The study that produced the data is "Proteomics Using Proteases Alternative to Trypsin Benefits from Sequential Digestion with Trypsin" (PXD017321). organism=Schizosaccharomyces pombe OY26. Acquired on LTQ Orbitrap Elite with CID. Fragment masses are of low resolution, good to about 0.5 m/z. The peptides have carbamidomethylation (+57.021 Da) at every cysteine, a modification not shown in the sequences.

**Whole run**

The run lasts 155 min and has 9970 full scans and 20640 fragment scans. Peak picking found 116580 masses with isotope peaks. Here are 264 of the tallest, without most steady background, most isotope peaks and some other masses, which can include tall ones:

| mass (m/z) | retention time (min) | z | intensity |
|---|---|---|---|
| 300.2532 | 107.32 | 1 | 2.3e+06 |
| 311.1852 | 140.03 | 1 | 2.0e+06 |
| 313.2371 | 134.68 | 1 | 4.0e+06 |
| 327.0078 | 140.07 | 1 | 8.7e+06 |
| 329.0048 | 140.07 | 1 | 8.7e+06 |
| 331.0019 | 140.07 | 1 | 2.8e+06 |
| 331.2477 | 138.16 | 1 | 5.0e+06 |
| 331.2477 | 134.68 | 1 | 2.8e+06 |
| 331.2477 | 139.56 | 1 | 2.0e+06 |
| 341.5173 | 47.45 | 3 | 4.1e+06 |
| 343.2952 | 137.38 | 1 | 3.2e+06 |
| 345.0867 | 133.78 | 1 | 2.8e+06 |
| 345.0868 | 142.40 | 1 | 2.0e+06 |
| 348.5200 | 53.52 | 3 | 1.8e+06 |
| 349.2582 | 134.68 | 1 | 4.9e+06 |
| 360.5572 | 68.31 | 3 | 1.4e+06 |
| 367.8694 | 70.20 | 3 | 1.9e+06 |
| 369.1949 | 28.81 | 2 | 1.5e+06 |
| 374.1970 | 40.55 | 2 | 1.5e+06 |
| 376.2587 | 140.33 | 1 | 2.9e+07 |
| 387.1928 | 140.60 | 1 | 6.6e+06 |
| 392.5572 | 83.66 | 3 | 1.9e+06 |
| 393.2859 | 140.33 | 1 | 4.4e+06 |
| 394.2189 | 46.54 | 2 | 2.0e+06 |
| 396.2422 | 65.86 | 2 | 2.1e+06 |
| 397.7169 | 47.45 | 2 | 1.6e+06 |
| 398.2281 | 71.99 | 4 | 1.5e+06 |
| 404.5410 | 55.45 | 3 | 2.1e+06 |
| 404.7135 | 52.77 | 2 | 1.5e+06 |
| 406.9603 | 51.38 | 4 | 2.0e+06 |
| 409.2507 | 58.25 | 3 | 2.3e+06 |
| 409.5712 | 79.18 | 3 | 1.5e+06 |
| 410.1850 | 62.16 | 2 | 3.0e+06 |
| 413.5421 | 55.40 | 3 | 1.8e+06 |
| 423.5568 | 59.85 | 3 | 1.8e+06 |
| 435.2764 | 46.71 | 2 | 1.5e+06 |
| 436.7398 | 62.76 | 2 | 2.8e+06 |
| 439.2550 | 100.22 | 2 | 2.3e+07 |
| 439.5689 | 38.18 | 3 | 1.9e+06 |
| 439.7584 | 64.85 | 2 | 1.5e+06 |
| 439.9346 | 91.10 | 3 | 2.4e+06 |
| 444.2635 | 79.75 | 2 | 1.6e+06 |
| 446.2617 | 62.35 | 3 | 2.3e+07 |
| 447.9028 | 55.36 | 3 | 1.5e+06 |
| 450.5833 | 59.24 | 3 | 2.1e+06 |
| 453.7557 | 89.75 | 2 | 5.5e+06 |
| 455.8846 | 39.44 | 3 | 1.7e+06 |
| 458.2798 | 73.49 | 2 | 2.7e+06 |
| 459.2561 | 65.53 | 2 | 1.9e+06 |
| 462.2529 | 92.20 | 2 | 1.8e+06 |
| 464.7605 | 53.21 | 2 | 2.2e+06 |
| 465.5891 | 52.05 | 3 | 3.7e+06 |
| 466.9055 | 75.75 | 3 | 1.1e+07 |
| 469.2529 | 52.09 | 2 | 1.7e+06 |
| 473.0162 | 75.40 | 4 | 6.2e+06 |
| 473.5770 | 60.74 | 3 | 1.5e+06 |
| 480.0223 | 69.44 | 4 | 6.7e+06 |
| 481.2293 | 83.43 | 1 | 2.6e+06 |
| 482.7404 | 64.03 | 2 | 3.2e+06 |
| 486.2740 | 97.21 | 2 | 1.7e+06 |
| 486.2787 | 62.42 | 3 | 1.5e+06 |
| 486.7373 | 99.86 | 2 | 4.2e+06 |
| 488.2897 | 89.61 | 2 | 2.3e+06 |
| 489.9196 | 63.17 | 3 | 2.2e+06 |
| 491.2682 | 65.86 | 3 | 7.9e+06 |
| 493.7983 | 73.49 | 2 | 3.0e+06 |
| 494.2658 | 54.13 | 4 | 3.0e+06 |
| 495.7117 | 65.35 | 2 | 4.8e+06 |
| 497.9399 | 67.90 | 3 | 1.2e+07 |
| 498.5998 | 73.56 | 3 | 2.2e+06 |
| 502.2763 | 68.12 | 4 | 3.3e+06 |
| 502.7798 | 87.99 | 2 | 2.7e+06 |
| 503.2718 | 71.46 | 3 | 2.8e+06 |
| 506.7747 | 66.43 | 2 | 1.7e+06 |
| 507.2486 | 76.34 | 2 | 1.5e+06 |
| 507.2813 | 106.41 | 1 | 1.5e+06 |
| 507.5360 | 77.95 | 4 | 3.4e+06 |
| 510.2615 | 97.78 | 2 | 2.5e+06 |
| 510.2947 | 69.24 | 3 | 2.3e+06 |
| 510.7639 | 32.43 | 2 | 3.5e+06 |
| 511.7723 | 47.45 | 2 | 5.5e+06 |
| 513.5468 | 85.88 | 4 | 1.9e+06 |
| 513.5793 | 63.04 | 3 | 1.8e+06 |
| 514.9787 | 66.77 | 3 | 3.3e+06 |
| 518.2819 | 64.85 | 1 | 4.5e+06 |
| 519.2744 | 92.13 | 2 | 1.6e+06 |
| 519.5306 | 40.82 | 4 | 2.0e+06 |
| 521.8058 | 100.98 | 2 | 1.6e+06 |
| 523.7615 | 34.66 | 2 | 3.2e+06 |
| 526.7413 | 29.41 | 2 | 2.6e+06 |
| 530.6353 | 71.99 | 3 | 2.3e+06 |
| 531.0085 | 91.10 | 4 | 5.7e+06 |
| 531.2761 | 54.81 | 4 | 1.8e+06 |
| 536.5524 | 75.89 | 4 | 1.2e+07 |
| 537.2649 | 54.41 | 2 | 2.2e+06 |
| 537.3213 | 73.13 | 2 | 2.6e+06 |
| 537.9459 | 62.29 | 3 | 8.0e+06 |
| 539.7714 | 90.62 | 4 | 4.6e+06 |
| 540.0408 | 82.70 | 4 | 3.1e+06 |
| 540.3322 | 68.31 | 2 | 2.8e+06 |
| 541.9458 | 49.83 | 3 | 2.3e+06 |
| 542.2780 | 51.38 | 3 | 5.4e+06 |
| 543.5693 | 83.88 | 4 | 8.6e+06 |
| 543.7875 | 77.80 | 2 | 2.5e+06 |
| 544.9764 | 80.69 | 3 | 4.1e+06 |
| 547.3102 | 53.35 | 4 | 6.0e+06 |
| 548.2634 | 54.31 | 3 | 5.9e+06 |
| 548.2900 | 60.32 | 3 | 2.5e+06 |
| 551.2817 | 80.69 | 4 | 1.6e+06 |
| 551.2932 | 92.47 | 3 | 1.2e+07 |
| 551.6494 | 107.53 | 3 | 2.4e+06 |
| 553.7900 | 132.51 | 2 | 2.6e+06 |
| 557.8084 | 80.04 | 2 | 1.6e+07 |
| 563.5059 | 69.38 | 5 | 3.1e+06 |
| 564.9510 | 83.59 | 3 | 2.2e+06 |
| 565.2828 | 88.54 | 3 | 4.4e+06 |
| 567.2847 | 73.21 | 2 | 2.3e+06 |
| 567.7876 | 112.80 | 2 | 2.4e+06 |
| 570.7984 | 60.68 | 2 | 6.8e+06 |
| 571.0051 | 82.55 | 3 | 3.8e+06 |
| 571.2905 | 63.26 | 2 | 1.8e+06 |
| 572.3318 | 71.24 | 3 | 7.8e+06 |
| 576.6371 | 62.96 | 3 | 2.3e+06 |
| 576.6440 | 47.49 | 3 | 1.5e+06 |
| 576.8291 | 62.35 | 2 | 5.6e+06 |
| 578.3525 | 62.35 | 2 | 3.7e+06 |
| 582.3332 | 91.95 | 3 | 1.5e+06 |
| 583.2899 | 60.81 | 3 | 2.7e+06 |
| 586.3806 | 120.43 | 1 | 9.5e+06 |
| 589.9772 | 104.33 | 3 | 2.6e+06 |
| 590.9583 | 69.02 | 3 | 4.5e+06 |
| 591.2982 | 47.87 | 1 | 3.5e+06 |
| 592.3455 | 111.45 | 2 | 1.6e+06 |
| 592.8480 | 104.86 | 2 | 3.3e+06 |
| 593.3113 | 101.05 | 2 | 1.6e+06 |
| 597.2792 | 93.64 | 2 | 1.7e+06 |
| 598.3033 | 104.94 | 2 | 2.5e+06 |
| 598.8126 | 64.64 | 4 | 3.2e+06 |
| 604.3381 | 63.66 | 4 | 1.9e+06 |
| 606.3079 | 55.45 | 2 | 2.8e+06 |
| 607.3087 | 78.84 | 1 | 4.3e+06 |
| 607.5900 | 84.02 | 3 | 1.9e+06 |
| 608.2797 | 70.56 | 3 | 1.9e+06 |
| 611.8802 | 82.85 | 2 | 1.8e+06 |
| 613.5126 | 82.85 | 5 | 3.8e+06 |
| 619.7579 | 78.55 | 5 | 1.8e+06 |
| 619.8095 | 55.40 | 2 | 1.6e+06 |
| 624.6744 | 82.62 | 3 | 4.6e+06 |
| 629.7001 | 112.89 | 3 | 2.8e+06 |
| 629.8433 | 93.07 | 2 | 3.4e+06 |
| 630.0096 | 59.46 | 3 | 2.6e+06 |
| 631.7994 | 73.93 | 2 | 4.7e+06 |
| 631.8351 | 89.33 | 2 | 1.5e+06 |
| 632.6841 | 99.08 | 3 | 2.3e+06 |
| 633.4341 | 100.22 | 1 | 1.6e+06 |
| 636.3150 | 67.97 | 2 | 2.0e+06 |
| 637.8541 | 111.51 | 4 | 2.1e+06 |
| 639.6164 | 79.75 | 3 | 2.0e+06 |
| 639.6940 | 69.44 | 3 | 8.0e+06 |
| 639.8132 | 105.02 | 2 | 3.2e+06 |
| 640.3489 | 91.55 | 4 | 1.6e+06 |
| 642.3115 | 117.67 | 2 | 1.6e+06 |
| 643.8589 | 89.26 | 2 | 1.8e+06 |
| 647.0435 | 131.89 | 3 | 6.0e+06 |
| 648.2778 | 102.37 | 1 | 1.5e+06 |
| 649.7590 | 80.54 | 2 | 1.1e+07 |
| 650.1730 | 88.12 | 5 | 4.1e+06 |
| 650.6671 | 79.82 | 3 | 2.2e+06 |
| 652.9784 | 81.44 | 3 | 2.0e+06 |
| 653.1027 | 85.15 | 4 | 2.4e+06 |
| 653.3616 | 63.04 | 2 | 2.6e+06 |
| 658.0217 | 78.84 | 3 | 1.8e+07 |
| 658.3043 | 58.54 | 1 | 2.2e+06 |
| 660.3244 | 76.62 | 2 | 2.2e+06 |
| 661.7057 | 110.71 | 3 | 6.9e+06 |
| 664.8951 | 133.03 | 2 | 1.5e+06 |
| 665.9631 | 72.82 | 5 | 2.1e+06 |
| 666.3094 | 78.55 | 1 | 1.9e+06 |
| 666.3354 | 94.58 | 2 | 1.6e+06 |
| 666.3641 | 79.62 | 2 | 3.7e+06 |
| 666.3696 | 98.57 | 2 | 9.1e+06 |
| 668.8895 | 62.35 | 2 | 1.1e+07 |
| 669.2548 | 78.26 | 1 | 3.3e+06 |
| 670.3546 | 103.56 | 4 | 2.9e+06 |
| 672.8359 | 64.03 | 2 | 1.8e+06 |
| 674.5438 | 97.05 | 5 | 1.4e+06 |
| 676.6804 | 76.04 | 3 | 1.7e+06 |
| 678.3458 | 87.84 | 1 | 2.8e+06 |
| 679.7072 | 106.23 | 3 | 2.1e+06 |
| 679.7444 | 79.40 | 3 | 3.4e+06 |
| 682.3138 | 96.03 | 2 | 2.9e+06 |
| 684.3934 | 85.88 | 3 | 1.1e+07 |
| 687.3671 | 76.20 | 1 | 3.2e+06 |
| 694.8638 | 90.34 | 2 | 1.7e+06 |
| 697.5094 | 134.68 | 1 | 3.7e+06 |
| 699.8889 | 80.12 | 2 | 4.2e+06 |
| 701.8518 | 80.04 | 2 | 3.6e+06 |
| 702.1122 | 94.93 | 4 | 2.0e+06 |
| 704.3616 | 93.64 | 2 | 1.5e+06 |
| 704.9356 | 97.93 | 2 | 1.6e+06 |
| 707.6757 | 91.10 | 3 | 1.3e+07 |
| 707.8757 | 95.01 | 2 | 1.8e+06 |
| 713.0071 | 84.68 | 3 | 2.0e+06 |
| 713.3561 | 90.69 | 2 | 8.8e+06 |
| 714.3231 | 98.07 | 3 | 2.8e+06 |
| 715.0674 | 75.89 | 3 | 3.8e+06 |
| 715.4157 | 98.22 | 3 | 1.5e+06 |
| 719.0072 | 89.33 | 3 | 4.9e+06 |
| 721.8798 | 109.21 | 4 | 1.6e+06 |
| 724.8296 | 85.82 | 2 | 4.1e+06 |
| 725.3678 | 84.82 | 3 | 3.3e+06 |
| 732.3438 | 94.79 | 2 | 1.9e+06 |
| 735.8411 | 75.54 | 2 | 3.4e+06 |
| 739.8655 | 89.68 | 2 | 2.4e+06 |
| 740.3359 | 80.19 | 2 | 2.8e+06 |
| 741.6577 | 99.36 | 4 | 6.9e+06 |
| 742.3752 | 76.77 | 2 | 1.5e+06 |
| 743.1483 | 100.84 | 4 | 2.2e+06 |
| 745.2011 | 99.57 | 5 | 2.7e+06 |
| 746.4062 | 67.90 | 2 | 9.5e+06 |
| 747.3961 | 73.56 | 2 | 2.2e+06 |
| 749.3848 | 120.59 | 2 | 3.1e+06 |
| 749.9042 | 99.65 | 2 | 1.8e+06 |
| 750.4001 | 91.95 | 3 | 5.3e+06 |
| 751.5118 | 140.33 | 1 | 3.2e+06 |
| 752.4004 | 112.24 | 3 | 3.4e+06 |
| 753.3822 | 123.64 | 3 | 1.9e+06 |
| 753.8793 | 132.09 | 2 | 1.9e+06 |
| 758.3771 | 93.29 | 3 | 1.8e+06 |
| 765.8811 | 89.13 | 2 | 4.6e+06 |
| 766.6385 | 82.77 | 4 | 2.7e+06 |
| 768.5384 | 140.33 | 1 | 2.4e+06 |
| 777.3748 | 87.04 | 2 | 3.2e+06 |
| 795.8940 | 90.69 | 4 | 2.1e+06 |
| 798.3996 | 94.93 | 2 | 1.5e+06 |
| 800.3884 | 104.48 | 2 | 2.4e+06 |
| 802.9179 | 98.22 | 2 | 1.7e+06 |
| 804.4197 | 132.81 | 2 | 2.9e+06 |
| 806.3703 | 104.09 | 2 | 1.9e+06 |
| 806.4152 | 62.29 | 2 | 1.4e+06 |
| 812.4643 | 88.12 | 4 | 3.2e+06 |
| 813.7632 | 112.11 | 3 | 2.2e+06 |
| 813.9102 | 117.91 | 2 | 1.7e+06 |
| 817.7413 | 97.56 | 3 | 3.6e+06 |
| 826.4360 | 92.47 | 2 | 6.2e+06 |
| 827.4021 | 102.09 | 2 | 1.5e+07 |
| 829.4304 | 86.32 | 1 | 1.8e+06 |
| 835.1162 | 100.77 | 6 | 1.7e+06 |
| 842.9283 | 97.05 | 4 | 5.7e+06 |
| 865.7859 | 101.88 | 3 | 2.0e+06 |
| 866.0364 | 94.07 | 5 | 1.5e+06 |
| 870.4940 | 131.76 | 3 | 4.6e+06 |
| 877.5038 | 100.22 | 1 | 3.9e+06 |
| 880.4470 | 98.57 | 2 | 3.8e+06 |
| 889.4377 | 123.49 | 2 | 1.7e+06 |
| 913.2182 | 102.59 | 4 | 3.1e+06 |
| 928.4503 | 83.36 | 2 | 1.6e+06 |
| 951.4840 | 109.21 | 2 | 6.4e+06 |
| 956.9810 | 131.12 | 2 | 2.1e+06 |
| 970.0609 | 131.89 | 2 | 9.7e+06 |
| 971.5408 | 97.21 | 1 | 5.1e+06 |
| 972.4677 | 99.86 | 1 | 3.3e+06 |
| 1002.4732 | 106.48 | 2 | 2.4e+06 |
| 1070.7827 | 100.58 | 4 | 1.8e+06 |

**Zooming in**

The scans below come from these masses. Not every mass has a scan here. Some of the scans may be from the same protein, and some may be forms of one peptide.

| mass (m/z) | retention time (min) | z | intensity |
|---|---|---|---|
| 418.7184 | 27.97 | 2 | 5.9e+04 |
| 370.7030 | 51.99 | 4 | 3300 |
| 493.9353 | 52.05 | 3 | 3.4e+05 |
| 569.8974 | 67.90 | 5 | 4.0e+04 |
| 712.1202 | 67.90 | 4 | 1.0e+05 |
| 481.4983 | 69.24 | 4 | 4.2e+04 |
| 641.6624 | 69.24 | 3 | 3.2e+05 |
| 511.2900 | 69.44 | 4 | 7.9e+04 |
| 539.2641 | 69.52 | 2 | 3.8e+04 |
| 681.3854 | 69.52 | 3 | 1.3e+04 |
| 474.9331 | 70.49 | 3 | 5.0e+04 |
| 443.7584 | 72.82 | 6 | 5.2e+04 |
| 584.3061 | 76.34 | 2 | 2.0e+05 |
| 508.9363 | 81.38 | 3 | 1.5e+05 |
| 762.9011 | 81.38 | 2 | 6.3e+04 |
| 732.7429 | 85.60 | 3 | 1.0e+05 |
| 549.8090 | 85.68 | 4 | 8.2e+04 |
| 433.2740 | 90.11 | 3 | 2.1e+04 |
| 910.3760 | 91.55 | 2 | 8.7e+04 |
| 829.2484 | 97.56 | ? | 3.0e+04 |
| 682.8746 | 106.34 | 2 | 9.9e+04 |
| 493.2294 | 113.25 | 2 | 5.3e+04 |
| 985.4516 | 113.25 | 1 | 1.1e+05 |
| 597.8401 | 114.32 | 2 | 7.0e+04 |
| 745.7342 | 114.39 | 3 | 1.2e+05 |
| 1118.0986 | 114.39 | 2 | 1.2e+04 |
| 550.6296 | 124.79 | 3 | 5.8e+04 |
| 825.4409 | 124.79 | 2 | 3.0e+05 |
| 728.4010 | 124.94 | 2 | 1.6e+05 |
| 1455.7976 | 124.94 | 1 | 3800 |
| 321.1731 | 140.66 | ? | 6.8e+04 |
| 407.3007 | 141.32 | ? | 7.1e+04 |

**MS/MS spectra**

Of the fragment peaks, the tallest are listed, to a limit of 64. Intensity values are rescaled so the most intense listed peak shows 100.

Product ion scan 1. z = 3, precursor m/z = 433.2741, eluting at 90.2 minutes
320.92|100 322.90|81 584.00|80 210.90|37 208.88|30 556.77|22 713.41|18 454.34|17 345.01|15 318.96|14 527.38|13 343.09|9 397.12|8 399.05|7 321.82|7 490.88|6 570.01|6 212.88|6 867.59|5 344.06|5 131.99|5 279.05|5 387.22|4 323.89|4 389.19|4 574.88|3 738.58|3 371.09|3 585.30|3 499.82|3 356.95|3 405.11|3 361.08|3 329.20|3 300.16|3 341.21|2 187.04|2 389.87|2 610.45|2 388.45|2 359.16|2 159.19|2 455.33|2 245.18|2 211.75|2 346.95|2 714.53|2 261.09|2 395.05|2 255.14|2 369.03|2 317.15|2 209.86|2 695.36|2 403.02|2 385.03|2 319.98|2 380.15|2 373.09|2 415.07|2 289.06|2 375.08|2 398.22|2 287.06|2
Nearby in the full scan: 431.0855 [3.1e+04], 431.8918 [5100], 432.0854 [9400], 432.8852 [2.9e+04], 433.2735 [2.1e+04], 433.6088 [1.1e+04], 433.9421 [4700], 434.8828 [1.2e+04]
Interpretation: DALEKGVKLVLI
Estimated confidence: 99%
Runners-up: nothing close
Fragment assignments:
ion	m/z
y1	131.99
y2	245.18
y5	585.30
y6++	343.09
y9++	499.82
y10++	556.77
b2	187.04
b3	300.16
b7	713.41
b9+++	318.96
b10++	527.38
b11++	584.00
b7 isotope	714.53

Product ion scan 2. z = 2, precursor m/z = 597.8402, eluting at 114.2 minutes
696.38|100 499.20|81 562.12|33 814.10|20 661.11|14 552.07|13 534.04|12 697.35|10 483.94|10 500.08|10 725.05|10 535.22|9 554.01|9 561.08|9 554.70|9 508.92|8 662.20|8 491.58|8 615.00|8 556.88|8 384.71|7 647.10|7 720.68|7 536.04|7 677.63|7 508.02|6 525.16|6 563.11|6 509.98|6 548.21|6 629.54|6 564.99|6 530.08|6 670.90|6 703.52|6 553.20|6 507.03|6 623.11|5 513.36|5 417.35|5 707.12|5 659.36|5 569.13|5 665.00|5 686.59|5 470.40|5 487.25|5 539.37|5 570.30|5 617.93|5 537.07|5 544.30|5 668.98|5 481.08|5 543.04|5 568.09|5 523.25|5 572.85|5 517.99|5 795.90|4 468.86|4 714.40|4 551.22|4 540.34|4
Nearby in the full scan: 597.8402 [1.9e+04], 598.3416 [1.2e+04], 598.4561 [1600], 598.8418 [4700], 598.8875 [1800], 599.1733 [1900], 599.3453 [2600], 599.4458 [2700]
Interpretation: DLQILISPAGAP
Estimated confidence: 60%
Runners-up: none of these (40%)
Fragment assignments:
ion	m/z
y6	499.20
b6	696.38
y6 isotope	500.08
b6 isotope	697.35

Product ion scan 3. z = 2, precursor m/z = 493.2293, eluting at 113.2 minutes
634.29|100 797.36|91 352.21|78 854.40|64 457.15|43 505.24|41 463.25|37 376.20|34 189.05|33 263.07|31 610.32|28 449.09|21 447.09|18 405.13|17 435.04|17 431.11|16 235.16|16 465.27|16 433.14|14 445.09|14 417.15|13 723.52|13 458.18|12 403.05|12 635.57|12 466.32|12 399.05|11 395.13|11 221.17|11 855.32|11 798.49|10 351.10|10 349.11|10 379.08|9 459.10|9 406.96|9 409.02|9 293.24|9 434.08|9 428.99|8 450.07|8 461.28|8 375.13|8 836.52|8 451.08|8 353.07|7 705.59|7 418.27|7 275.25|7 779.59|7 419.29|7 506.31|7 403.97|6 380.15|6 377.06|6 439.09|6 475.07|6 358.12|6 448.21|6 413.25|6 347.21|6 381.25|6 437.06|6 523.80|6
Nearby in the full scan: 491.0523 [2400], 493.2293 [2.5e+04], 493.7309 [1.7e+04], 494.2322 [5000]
Interpretation: DFIEEYGL
Estimated confidence: 99%
Runners-up: nothing close
Fragment assignments:
ion	m/z
y2	189.05
y3	352.21
y5	610.32
y6	723.52
b2	263.07
b3	376.20
b4	505.24
b5	634.29
b6	797.36
b7	854.40
b3-H2O	358.12
a2	235.16
y3 isotope	353.07
b3 isotope	377.06
b4 isotope	506.31
b6 isotope	798.49
b7 isotope	855.32

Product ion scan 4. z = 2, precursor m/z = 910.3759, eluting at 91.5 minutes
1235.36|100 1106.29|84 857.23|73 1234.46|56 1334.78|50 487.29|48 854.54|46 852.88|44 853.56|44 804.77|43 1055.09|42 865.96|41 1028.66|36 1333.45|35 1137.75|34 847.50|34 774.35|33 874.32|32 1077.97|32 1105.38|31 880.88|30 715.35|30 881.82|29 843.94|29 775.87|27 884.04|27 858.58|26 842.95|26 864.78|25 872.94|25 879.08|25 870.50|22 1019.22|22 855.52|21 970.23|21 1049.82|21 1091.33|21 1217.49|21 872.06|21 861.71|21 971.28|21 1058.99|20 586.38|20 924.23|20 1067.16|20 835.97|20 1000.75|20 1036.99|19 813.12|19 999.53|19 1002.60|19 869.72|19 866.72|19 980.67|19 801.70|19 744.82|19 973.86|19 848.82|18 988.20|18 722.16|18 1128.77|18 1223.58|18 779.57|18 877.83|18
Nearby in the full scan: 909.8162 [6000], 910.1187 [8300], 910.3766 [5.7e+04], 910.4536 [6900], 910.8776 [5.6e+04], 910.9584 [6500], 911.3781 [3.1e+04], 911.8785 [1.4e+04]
Interpretation: DSNAVVECFNSYQSEA
Estimated confidence: 90%
Runners-up: nothing close
Fragment assignments:
ion	m/z
y9	1105.38
y10	1234.46
y11	1333.45
b5	487.29
b6	586.38
b7	715.35
b11	1223.58

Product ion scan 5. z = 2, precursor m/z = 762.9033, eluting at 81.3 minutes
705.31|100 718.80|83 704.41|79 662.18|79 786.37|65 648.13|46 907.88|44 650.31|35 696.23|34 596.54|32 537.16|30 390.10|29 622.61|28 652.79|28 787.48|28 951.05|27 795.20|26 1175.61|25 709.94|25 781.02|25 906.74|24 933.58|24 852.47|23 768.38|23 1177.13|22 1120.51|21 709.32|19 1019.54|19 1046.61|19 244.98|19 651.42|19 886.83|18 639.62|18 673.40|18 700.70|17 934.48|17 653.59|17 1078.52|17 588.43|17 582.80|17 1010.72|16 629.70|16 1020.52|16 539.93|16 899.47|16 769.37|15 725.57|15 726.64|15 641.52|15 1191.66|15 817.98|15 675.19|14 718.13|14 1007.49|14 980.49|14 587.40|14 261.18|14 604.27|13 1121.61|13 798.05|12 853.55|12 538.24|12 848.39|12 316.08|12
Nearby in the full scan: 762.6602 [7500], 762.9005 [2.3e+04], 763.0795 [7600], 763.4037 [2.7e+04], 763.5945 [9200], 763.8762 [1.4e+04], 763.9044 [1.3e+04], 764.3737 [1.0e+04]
Interpretation: DEATKKLPYEFIA
Estimated confidence: 99%
Runners-up: nothing close
Fragment assignments:
ion	m/z
y7	852.47
y8	980.49
y12++	705.31
b2	244.98
b3	316.08
b6	673.40
b7	786.37
b9	1046.61
b10	1175.61
b11++	662.18
y10-H2O	1191.66
y10-H2O++	596.54
b7-H2O	768.38
b7 isotope	787.48
y7 isotope	853.55

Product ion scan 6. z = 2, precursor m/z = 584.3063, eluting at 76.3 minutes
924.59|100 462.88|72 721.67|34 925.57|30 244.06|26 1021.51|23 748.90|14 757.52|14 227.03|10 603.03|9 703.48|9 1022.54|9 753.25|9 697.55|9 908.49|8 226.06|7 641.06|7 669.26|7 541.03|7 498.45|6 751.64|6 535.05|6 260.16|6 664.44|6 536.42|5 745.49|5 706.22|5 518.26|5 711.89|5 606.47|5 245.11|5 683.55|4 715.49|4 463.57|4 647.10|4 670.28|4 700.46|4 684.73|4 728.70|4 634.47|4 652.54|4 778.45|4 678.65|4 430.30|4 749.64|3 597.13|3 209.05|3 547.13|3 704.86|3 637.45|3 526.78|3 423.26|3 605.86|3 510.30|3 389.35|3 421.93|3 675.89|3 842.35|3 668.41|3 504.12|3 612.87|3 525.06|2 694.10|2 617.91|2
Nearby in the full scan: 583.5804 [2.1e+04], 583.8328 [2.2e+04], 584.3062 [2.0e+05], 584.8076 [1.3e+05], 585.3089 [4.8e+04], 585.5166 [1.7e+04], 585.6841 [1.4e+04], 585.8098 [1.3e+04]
Interpretation: DQPYKIYIQ
Estimated confidence: 99%
Runners-up: nothing close
Fragment assignments:
ion	m/z
y2	260.16
y3	423.26
y4	536.42
y5	664.44
y7	924.59
y7++	462.88
y8++	526.78
b2	244.06
b6	745.49
b7	908.49
b8	1021.51
b2-H2O	226.06
b2-NH3	227.03
y7 isotope	925.57
b8 isotope	1022.54

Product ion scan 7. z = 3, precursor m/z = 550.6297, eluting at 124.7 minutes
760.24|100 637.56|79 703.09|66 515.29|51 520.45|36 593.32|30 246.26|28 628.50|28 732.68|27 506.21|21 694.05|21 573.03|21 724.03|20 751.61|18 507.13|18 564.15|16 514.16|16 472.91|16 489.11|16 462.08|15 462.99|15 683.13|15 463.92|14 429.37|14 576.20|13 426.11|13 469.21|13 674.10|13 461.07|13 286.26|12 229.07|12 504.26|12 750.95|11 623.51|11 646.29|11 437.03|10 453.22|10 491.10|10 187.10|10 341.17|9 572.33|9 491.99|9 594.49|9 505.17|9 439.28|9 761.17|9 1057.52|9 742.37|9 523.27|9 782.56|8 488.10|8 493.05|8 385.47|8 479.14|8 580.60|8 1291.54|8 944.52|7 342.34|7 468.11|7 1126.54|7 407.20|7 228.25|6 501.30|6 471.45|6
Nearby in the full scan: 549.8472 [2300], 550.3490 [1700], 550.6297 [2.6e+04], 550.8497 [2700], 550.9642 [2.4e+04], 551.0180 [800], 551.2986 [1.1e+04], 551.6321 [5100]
Interpretation: DAVDSLKQSLSFINL
Estimated confidence: 99%
Runners-up: nothing close
Fragment assignments:
ion	m/z
y2	246.26
y4	506.21
y5	593.32
y12++	683.13
y13++	732.68
b2	187.10
b3	286.26
b5	488.10
b8++	429.37
b9	944.52
b9++	472.91
b10	1057.52
b12	1291.54
b12++	646.29
b13++	703.09
b14++	760.24
y2-H2O	228.25
y2-NH3	229.07
y3-H2O	341.17
y5-NH3	576.20
b10-H2O++	520.45
b11-H2O	1126.54
b12-H2O++	637.56
b13-H2O++	694.05
b14-H2O++	750.95
b11++ or y10-H2O++	573.03
y5 isotope	594.49

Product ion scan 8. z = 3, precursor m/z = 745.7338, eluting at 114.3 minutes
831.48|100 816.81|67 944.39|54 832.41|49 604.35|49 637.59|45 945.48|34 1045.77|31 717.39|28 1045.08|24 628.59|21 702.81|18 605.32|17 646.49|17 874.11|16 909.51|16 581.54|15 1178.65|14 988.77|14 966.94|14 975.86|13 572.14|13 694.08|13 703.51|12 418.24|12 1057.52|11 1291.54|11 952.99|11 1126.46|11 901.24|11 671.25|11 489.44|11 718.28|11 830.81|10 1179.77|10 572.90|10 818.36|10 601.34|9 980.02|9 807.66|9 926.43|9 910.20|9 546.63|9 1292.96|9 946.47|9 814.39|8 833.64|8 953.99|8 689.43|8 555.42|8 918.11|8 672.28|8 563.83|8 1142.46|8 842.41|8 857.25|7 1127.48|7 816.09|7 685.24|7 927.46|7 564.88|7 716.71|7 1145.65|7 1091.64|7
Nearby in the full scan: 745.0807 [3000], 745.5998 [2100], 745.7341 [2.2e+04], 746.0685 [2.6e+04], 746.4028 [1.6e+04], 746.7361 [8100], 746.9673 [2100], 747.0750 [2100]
Relative to scan 7, the neutral mass is about 585.31 Da heavier. Recurring here: that scan's b10, b12 and b13++. Shifted by that mass, divided by the ion's charge: that scan's y2 to 831.48 (y8 here), y4 to 1091.64 (y10 here), y5 to 1178.65 (y11 here), y12++ to 975.86 (y18++ here).
Interpretation: DAVDSLKQSLSFINLDASALK
Estimated confidence: 99%
Runners-up: nothing close
Fragment assignments:
ion	m/z
y4	418.24
y6	604.35
y7	717.39
y8	831.48
y10	1091.64
y10++	546.63
y11	1178.65
y17++	918.11
y18++	975.86
b6	601.34
b10	1057.52
b12	1291.54
b13++	702.81
b15++	816.81
b16++	874.11
b18++	952.99
b19++	988.77
b20++	1045.08
y8-NH3	814.39
b11-H2O++	563.83
b13-H2O++	694.08
b15-H2O++	807.66
b12-H2O++ or y12-H2O++	637.59
y12++ or b12++	646.49
b9-H2O or y9-H2O	926.43
b9 or y9	944.39
y6 isotope	605.32
y7 isotope	718.28
y8 isotope	832.41
y11 isotope	1179.77

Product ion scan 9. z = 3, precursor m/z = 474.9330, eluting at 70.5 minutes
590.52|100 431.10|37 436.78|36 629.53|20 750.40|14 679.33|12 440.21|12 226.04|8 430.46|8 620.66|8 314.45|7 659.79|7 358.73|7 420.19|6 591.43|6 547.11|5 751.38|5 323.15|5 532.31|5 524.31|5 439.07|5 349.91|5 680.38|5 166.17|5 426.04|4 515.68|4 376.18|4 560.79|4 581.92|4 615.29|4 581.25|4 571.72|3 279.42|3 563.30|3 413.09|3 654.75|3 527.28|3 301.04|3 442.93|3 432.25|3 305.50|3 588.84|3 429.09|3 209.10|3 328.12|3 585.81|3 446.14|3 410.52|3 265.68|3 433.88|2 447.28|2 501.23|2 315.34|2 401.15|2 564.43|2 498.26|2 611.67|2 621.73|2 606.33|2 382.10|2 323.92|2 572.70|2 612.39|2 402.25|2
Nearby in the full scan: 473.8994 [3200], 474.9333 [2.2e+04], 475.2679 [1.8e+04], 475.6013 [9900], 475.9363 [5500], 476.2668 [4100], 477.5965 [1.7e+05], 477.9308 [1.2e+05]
Interpretation: DKSRSVAFRPLF
Estimated confidence: 99%
Runners-up: nothing close
Fragment assignments:
ion	m/z
y4	532.31
y5	679.33
y6	750.40
y10++	590.52
y11+++	436.78
b11++	629.53
b2-H2O	226.04
y5 isotope	680.38
y6 isotope	751.38

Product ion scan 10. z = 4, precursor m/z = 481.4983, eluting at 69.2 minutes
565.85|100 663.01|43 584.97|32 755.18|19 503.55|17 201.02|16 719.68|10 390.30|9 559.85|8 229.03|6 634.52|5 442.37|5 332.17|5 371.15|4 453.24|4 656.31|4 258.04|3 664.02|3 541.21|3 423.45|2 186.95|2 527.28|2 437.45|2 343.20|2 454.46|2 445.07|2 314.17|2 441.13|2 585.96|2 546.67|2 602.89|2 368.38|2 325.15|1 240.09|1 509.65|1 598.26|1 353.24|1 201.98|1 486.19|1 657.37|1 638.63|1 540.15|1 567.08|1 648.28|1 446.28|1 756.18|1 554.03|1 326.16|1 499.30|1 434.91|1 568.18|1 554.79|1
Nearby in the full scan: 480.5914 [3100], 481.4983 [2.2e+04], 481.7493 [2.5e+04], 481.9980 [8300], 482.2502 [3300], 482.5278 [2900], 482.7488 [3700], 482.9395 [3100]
Interpretation: DIGEALGVYGVNNKTHVH
Estimated confidence: 99%
Runners-up: nothing close
Fragment assignments:
ion	m/z
y10++	584.97
y10+++	390.30
y11++	634.52
y11+++	423.45
y12++	663.01
y12+++	442.37
y13++	719.68
y16+++	565.85
b2	229.03
b7	656.31
a2	201.02
a3	258.04
y9++ or y14+++	503.55
b8 or y14++	755.18
b7 isotope	657.37

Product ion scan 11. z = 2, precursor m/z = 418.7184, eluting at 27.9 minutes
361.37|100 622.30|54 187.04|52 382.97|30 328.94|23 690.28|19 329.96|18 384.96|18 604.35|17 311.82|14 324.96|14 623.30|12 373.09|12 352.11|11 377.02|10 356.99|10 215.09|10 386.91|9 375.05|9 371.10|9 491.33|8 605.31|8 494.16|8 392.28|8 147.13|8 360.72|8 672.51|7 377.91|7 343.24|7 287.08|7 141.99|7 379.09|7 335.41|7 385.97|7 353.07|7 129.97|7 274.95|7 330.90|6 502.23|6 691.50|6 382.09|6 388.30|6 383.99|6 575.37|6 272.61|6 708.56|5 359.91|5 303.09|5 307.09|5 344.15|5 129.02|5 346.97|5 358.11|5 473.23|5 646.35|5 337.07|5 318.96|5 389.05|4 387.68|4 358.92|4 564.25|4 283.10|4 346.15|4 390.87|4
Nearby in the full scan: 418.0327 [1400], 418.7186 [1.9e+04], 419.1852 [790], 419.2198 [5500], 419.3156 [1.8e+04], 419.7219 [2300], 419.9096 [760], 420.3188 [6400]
Interpretation: DVMRSTK
Estimated confidence: 99%
Runners-up: nothing close
Fragment assignments:
ion	m/z
y1	147.13
y4	491.33
y5	622.30
y5++	311.82
y6++	361.37
b2	215.09
b3	346.15
b4	502.23
b6	690.28
y4-H2O	473.23
y5-H2O	604.35
a2	187.04
y5 isotope	623.30

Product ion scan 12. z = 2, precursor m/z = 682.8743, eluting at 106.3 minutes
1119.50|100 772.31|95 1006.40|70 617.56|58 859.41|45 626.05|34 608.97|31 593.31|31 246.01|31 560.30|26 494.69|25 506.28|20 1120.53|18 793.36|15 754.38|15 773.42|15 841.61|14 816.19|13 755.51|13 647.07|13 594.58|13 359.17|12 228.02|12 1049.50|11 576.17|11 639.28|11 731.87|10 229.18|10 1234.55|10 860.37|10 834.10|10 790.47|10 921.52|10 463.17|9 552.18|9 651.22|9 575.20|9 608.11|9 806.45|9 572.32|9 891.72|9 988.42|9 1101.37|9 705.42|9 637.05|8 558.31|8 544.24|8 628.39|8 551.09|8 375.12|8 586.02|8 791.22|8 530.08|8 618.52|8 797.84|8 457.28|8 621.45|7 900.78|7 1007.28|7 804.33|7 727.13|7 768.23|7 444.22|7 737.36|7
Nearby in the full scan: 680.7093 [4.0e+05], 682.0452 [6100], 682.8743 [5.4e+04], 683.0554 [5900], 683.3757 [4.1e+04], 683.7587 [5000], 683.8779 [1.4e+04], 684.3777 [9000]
Compared with scan 7, this peptide measures about 285.13 Da lighter. Recurring here: that scan's y2, y4 and y5. Moved by the same mass, divided by the ion's charge: scan 7's b10 to 772.31 (b7 here), b12 to 1006.40 (b9 here), b13++ to 560.30 (b10++ here), b14++ to 617.56 (b11++ here).
Interpretation: DSLKQSLSFINL
Estimated confidence: 99%
Runners-up: nothing close
Fragment assignments:
ion	m/z
y2	246.01
y3	359.17
y4	506.28
y5	593.31
y7	793.36
y8	921.52
y9	1049.50
b4	444.22
b5	572.32
b7	772.31
b8	859.41
b9	1006.40
b10	1119.50
b10++	560.30
b11++	617.56
y2-H2O	228.02
y5-H2O	575.20
y5-NH3	576.17
b7-H2O	754.38
b9-H2O	988.42
a5	544.24
b7 isotope	773.42
b8 isotope	860.37
b9 isotope	1007.28
b10 isotope	1120.53

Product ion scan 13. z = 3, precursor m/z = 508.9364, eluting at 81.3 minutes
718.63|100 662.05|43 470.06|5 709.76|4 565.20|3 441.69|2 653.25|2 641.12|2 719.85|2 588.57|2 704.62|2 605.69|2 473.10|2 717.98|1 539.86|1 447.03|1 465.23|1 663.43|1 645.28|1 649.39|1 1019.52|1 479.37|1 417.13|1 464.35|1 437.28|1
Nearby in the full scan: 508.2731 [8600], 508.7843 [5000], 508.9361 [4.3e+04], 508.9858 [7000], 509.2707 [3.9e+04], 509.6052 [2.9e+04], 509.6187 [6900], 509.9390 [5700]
Interpretation: DEATKKLPYEFIA
Estimated confidence: 99%
Runners-up: nothing close
Fragment assignments:
ion	m/z
y11++	641.12
b10++	588.57
b11++	662.05
b11+++	441.69
b12++	718.63

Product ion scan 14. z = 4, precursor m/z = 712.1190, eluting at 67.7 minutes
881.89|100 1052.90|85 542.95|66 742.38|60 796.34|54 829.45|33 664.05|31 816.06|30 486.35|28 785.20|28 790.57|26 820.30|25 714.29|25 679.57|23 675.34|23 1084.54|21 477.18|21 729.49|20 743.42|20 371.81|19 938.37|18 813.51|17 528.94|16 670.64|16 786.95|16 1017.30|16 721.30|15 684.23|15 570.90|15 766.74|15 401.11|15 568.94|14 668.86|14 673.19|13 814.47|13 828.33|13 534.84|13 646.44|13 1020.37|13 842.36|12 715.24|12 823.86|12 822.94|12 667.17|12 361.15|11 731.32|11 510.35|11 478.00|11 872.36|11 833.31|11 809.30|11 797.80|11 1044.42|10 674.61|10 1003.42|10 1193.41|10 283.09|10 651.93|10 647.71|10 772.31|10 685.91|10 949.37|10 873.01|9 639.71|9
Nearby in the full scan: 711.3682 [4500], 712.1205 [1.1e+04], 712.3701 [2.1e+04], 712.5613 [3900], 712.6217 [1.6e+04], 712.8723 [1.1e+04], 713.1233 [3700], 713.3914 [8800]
Interpretation: DREPSEKELPSTAKETSFAPNAVKTL
Estimated confidence: 99%
Runners-up: nothing close
Fragment assignments:
ion	m/z
y3	361.15
y7	742.38
y8	813.51
y16++	833.31
y17++	881.89
y18++	938.37
y23+++	816.06
b3	401.11
b6	714.29
b7	842.36
b8++	486.35
b9	1084.54
b9++	542.95
b14++	785.20
b18++	1017.30
b19++	1052.90
b22+++	796.34
b23+++	829.45
b6 isotope	715.24
y7 isotope	743.42

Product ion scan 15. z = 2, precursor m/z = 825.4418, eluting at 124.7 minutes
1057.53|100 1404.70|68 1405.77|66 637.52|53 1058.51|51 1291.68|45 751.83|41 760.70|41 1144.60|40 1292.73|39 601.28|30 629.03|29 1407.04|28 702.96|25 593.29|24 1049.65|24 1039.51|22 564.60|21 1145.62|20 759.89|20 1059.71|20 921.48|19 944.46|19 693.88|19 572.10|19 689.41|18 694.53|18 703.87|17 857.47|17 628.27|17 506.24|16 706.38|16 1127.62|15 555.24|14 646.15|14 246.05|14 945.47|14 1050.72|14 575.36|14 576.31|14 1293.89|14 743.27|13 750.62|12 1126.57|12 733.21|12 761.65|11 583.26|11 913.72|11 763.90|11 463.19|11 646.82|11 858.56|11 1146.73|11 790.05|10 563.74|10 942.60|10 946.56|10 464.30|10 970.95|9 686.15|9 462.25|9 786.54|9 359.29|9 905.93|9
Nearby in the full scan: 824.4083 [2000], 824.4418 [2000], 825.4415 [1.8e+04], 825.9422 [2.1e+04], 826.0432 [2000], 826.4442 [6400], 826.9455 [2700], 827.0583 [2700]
Same neutral mass as scan 7, at another charge and at about the same time. Recurring here: that scan's b9, b10, b12, y2, y4 and y5.
Interpretation: DAVDSLKQSLSFINL
Estimated confidence: 99%
Runners-up: nothing close
Fragment assignments:
ion	m/z
y2	246.05
y3	359.29
y4	506.24
y5	593.29
y6	706.38
y8	921.48
y9	1049.65
b6	601.28
b8	857.47
b9	944.46
b10	1057.53
b11	1144.60
b12	1291.68
b13	1404.70
y6-NH3	689.41
b6-H2O	583.26
b10-H2O	1039.51
b11-H2O	1126.57
b11-NH3	1127.62
b8 isotope	858.56
b9 isotope	945.47
y9 isotope	1050.72
b10 isotope	1058.51
b12 isotope	1292.73
b13 isotope	1405.77

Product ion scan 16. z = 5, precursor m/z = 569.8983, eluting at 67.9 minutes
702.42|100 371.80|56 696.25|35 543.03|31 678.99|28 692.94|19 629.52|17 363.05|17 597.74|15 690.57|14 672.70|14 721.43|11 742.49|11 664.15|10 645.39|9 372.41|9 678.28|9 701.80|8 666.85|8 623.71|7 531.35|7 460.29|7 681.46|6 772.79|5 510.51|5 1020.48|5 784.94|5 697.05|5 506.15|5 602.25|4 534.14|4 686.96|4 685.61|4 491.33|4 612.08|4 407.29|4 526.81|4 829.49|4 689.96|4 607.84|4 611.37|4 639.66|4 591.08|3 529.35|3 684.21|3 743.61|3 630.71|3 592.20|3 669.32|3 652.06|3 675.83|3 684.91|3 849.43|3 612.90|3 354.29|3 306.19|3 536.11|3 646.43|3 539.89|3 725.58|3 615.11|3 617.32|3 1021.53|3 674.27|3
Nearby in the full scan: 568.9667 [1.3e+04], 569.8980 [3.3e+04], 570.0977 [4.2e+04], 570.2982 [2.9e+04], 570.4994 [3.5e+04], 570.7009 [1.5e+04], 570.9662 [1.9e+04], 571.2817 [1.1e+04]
The same neutral mass as scan 14, at another charge and at about the same time. Recurring here: scan 14's b9++, b14++ and y7.
Interpretation: DREPSEKELPSTAKETSFAPNAVKTL
Estimated confidence: 99%
Runners-up: nothing close
Fragment assignments:
ion	m/z
y4	460.29
y5	531.35
y6	645.39
y7	742.49
y7++	371.80
b9++	543.03
b14++	784.94
b15++	849.43
b17+++	629.52
b19+++	702.42
b6-H2O or b19-H2O+++	696.25
y6 isotope	646.43
y7 isotope	743.61

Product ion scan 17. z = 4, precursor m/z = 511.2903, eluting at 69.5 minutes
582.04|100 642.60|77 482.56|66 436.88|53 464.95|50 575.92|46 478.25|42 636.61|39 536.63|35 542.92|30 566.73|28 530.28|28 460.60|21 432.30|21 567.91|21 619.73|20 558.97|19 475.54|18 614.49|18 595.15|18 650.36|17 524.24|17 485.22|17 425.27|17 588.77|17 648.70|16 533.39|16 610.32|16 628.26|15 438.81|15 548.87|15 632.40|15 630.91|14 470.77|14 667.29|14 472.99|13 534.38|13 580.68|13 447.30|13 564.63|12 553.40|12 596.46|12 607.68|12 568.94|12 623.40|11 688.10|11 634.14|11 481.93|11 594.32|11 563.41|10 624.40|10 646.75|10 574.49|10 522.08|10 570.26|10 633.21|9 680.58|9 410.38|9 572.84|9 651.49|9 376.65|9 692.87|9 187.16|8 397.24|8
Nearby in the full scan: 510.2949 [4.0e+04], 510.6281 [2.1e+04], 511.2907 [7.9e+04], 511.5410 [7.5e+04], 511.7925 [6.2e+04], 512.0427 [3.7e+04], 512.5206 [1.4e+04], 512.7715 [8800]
Interpretation: DALHETLQLKAATPKAVHV
Estimated confidence: 99%
Runners-up: nothing close
Fragment assignments:
ion	m/z
y4	425.27
y5	553.40
y6	650.36
y9++	447.30
y16+++	582.04
b2	187.16
b6	667.29
b13+++	464.95
b18+++	642.60
y6 isotope	651.49

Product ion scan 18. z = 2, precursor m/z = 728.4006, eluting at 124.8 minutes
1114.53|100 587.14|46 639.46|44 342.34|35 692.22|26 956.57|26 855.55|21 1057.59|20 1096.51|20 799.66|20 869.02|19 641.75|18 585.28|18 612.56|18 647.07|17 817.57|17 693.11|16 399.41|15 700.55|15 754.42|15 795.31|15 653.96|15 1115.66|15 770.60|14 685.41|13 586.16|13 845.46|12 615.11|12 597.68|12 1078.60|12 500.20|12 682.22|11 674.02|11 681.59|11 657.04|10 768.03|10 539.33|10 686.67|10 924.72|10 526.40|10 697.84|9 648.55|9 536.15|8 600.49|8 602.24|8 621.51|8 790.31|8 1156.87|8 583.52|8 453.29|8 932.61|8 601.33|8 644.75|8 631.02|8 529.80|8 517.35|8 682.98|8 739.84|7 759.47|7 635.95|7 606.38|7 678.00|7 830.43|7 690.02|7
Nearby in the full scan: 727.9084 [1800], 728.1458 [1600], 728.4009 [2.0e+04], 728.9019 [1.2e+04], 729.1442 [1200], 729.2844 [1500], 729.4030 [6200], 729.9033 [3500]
Interpretation: DAIVTTTDPSLPLL
Estimated confidence: 99%
Runners-up: nothing close
Fragment assignments:
ion	m/z
y3	342.34
y6	639.46
y7	754.42
y8	855.55
y9	956.57
y10	1057.59
y11	1156.87
b4	399.41
b5	500.20
b8	817.57
b11	1114.53
y6-H2O	621.51
b11-H2O	1096.51
b11 isotope	1115.66

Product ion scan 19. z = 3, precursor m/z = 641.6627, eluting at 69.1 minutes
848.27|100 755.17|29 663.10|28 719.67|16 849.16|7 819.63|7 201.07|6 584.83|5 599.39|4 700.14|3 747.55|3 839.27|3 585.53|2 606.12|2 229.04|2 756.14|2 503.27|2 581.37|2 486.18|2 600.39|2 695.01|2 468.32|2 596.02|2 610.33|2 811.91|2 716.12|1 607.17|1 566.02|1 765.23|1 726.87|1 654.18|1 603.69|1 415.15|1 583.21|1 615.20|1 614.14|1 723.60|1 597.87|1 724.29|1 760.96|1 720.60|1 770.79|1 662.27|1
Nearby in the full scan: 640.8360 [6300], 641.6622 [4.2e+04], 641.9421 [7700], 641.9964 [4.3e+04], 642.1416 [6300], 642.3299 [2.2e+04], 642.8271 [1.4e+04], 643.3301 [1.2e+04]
Same neutral mass as scan 10, in a different charge state and at about the same time. Shared peaks include scan 10's b2, y10++, y12++ and y13++.
Interpretation: DIGEALGVYGVNNKTHVH
Estimated confidence: 99%
Runners-up: nothing close
Fragment assignments:
ion	m/z
y10++	584.83
y12++	663.10
y13++	719.67
y15++	819.63
y16++	848.27
b2	229.04
b6	599.39
a2	201.07
y14++ or b8	755.17
b6 isotope	600.39

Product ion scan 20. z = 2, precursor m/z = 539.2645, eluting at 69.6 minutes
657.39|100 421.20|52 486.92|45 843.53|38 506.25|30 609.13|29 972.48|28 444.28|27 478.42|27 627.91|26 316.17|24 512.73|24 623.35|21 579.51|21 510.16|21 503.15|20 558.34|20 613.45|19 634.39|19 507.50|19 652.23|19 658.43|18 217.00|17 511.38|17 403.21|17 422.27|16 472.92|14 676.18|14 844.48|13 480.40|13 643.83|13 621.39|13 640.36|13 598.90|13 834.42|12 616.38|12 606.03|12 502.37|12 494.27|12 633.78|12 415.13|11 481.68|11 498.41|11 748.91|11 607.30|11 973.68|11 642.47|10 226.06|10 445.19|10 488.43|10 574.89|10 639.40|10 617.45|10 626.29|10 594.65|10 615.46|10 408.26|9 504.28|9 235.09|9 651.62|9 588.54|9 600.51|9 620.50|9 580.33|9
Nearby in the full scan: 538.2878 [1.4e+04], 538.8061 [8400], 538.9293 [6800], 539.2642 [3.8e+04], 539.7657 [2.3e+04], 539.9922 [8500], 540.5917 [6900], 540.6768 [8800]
Interpretation: DKSINVWES
Estimated confidence: 99%
Runners-up: nothing close
Fragment assignments:
ion	m/z
y2	235.09
y3	421.20
y5	634.39
y7	834.42
b4	444.28
b5	558.34
b6	657.39
b7	843.53
b8	972.48
b8++	486.92
y3-H2O	403.21
b2-H2O	226.06
b6-H2O	639.40
b6-NH3	640.36
y3 isotope	422.27
b4 isotope	445.19
b6 isotope	658.43
b7 isotope	844.48

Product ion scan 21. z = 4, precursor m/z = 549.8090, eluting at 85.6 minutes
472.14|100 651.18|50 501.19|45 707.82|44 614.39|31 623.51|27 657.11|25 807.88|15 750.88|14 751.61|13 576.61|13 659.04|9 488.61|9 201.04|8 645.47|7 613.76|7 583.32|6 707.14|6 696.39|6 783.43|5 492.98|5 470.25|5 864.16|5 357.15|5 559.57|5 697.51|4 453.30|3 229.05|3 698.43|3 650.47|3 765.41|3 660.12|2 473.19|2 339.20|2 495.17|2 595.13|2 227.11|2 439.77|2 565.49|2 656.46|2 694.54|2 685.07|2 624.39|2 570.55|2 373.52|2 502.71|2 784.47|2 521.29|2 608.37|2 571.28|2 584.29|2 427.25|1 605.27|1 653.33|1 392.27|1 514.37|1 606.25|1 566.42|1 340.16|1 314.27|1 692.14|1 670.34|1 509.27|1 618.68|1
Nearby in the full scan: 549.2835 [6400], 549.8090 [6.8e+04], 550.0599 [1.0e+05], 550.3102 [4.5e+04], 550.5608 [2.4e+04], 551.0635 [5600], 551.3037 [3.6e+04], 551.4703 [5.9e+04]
Interpretation: DLQILISPAGAPDFKRRAEV
Estimated confidence: 99%
Runners-up: nothing close
Fragment assignments:
ion	m/z
y11++	623.51
y12++	659.04
y13++	707.82
y13+++	472.14
y14++	750.88
y14+++	501.19
y15++	807.88
y16++	864.16
y16+++	576.61
y18+++	657.11
b3	357.15
b4	470.25
b5	583.32
b6	696.39
b7	783.43
b3-H2O	339.20
b7-H2O	765.41
a2	201.04
y17+++ or y11-H2O++	614.39
b5 isotope	584.29
b7 isotope	784.47

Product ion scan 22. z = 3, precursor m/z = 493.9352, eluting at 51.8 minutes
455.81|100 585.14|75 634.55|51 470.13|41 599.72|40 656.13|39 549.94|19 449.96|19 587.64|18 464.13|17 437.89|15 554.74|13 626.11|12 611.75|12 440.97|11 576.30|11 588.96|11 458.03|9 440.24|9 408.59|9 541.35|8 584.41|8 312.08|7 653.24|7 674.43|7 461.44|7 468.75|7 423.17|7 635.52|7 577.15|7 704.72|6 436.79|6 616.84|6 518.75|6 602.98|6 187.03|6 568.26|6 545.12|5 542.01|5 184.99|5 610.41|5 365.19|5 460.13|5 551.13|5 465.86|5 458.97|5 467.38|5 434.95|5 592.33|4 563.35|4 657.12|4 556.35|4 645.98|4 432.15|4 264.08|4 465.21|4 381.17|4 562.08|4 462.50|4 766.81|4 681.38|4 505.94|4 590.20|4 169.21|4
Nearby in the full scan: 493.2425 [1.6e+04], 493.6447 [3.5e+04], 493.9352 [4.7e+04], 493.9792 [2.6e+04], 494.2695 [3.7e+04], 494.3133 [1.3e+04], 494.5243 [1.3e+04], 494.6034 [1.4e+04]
Interpretation: DPVSNASKALKHVN
Estimated confidence: 99%
Runners-up: nothing close
Fragment assignments:
ion	m/z
y5	610.41
y6	681.38
y10++	541.35
y11++	585.14
y12++	634.55
y13+++	455.81
b3	312.08
b6	584.41

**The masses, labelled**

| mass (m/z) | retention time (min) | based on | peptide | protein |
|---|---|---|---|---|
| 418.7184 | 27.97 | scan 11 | DVMRSTK | SPCC584.01c |
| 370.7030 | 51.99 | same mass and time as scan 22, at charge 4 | DPVSNASKALKHVN | SPCC584.01c |
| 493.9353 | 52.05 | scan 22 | DPVSNASKALKHVN | SPCC584.01c |
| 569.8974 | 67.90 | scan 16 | DREPSEKELPSTAKETSFAPNAVKTL | SPCC584.01c |
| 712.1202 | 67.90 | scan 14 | DREPSEKELPSTAKETSFAPNAVKTL | SPCC584.01c |
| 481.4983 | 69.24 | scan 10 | DIGEALGVYGVNNKTHVH | SPCC584.01c |
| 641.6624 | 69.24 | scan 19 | DIGEALGVYGVNNKTHVH | SPCC584.01c |
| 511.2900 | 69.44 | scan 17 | DALHETLQLKAATPKAVHV | SPCC584.01c |
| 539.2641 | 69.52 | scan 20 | DKSINVWES | SPCC584.01c |
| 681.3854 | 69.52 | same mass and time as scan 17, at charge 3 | DALHETLQLKAATPKAVHV | SPCC584.01c |
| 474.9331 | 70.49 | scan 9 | DKSRSVAFRPLF | SPCC584.01c |
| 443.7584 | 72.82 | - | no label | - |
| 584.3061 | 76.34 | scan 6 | DQPYKIYIQ | SPCC584.01c |
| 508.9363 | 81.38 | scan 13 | DEATKKLPYEFIA | SPCC584.01c |
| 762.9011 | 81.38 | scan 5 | DEATKKLPYEFIA | SPCC584.01c |
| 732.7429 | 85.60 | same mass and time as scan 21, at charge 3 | DLQILISPAGAPDFKRRAEV | SPCC584.01c |
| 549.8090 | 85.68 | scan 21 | DLQILISPAGAPDFKRRAEV | SPCC584.01c |
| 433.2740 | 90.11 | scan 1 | DALEKGVKLVLI | SPCC584.01c |
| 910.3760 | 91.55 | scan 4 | DSNAVVECFNSYQSEA | SPCC584.01c |
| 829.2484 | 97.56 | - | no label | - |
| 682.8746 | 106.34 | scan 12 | DSLKQSLSFINL | SPCC584.01c |
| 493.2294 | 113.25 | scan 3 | DFIEEYGL | SPCC584.01c |
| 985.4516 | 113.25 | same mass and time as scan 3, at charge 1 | DFIEEYGL | SPCC584.01c |
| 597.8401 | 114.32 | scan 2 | DLQILISPAGAP (uncertain) | SPCC584.01c, if the peptide is right |
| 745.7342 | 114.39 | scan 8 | DAVDSLKQSLSFINLDASALK | SPCC584.01c |
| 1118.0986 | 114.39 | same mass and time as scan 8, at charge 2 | DAVDSLKQSLSFINLDASALK | SPCC584.01c |
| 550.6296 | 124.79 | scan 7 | DAVDSLKQSLSFINL | SPCC584.01c |
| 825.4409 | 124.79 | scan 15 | DAVDSLKQSLSFINL | SPCC584.01c |
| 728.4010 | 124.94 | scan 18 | DAIVTTTDPSLPLL | SPCC584.01c |
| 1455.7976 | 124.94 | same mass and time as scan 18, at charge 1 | DAIVTTTDPSLPLL | SPCC584.01c |
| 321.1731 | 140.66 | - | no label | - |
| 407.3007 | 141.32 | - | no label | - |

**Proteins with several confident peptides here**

- Scans 1, 3, 4, 5, 6, 7, 8, 9, 10, 11, 12, 13, 14, 15, 16, 17, 18, 19, 20, 21 and 22: 17 peptides of Probable sulfite reductase [NADPH] flavoprotein component (SPCC584.01c, Q09878). These scans cover residues 182-225, 347-374, 391-402, 468-492, 540-586, 659-684, 740-759 and 929-944 of its 1006 residues. Scan 2 may belong here too.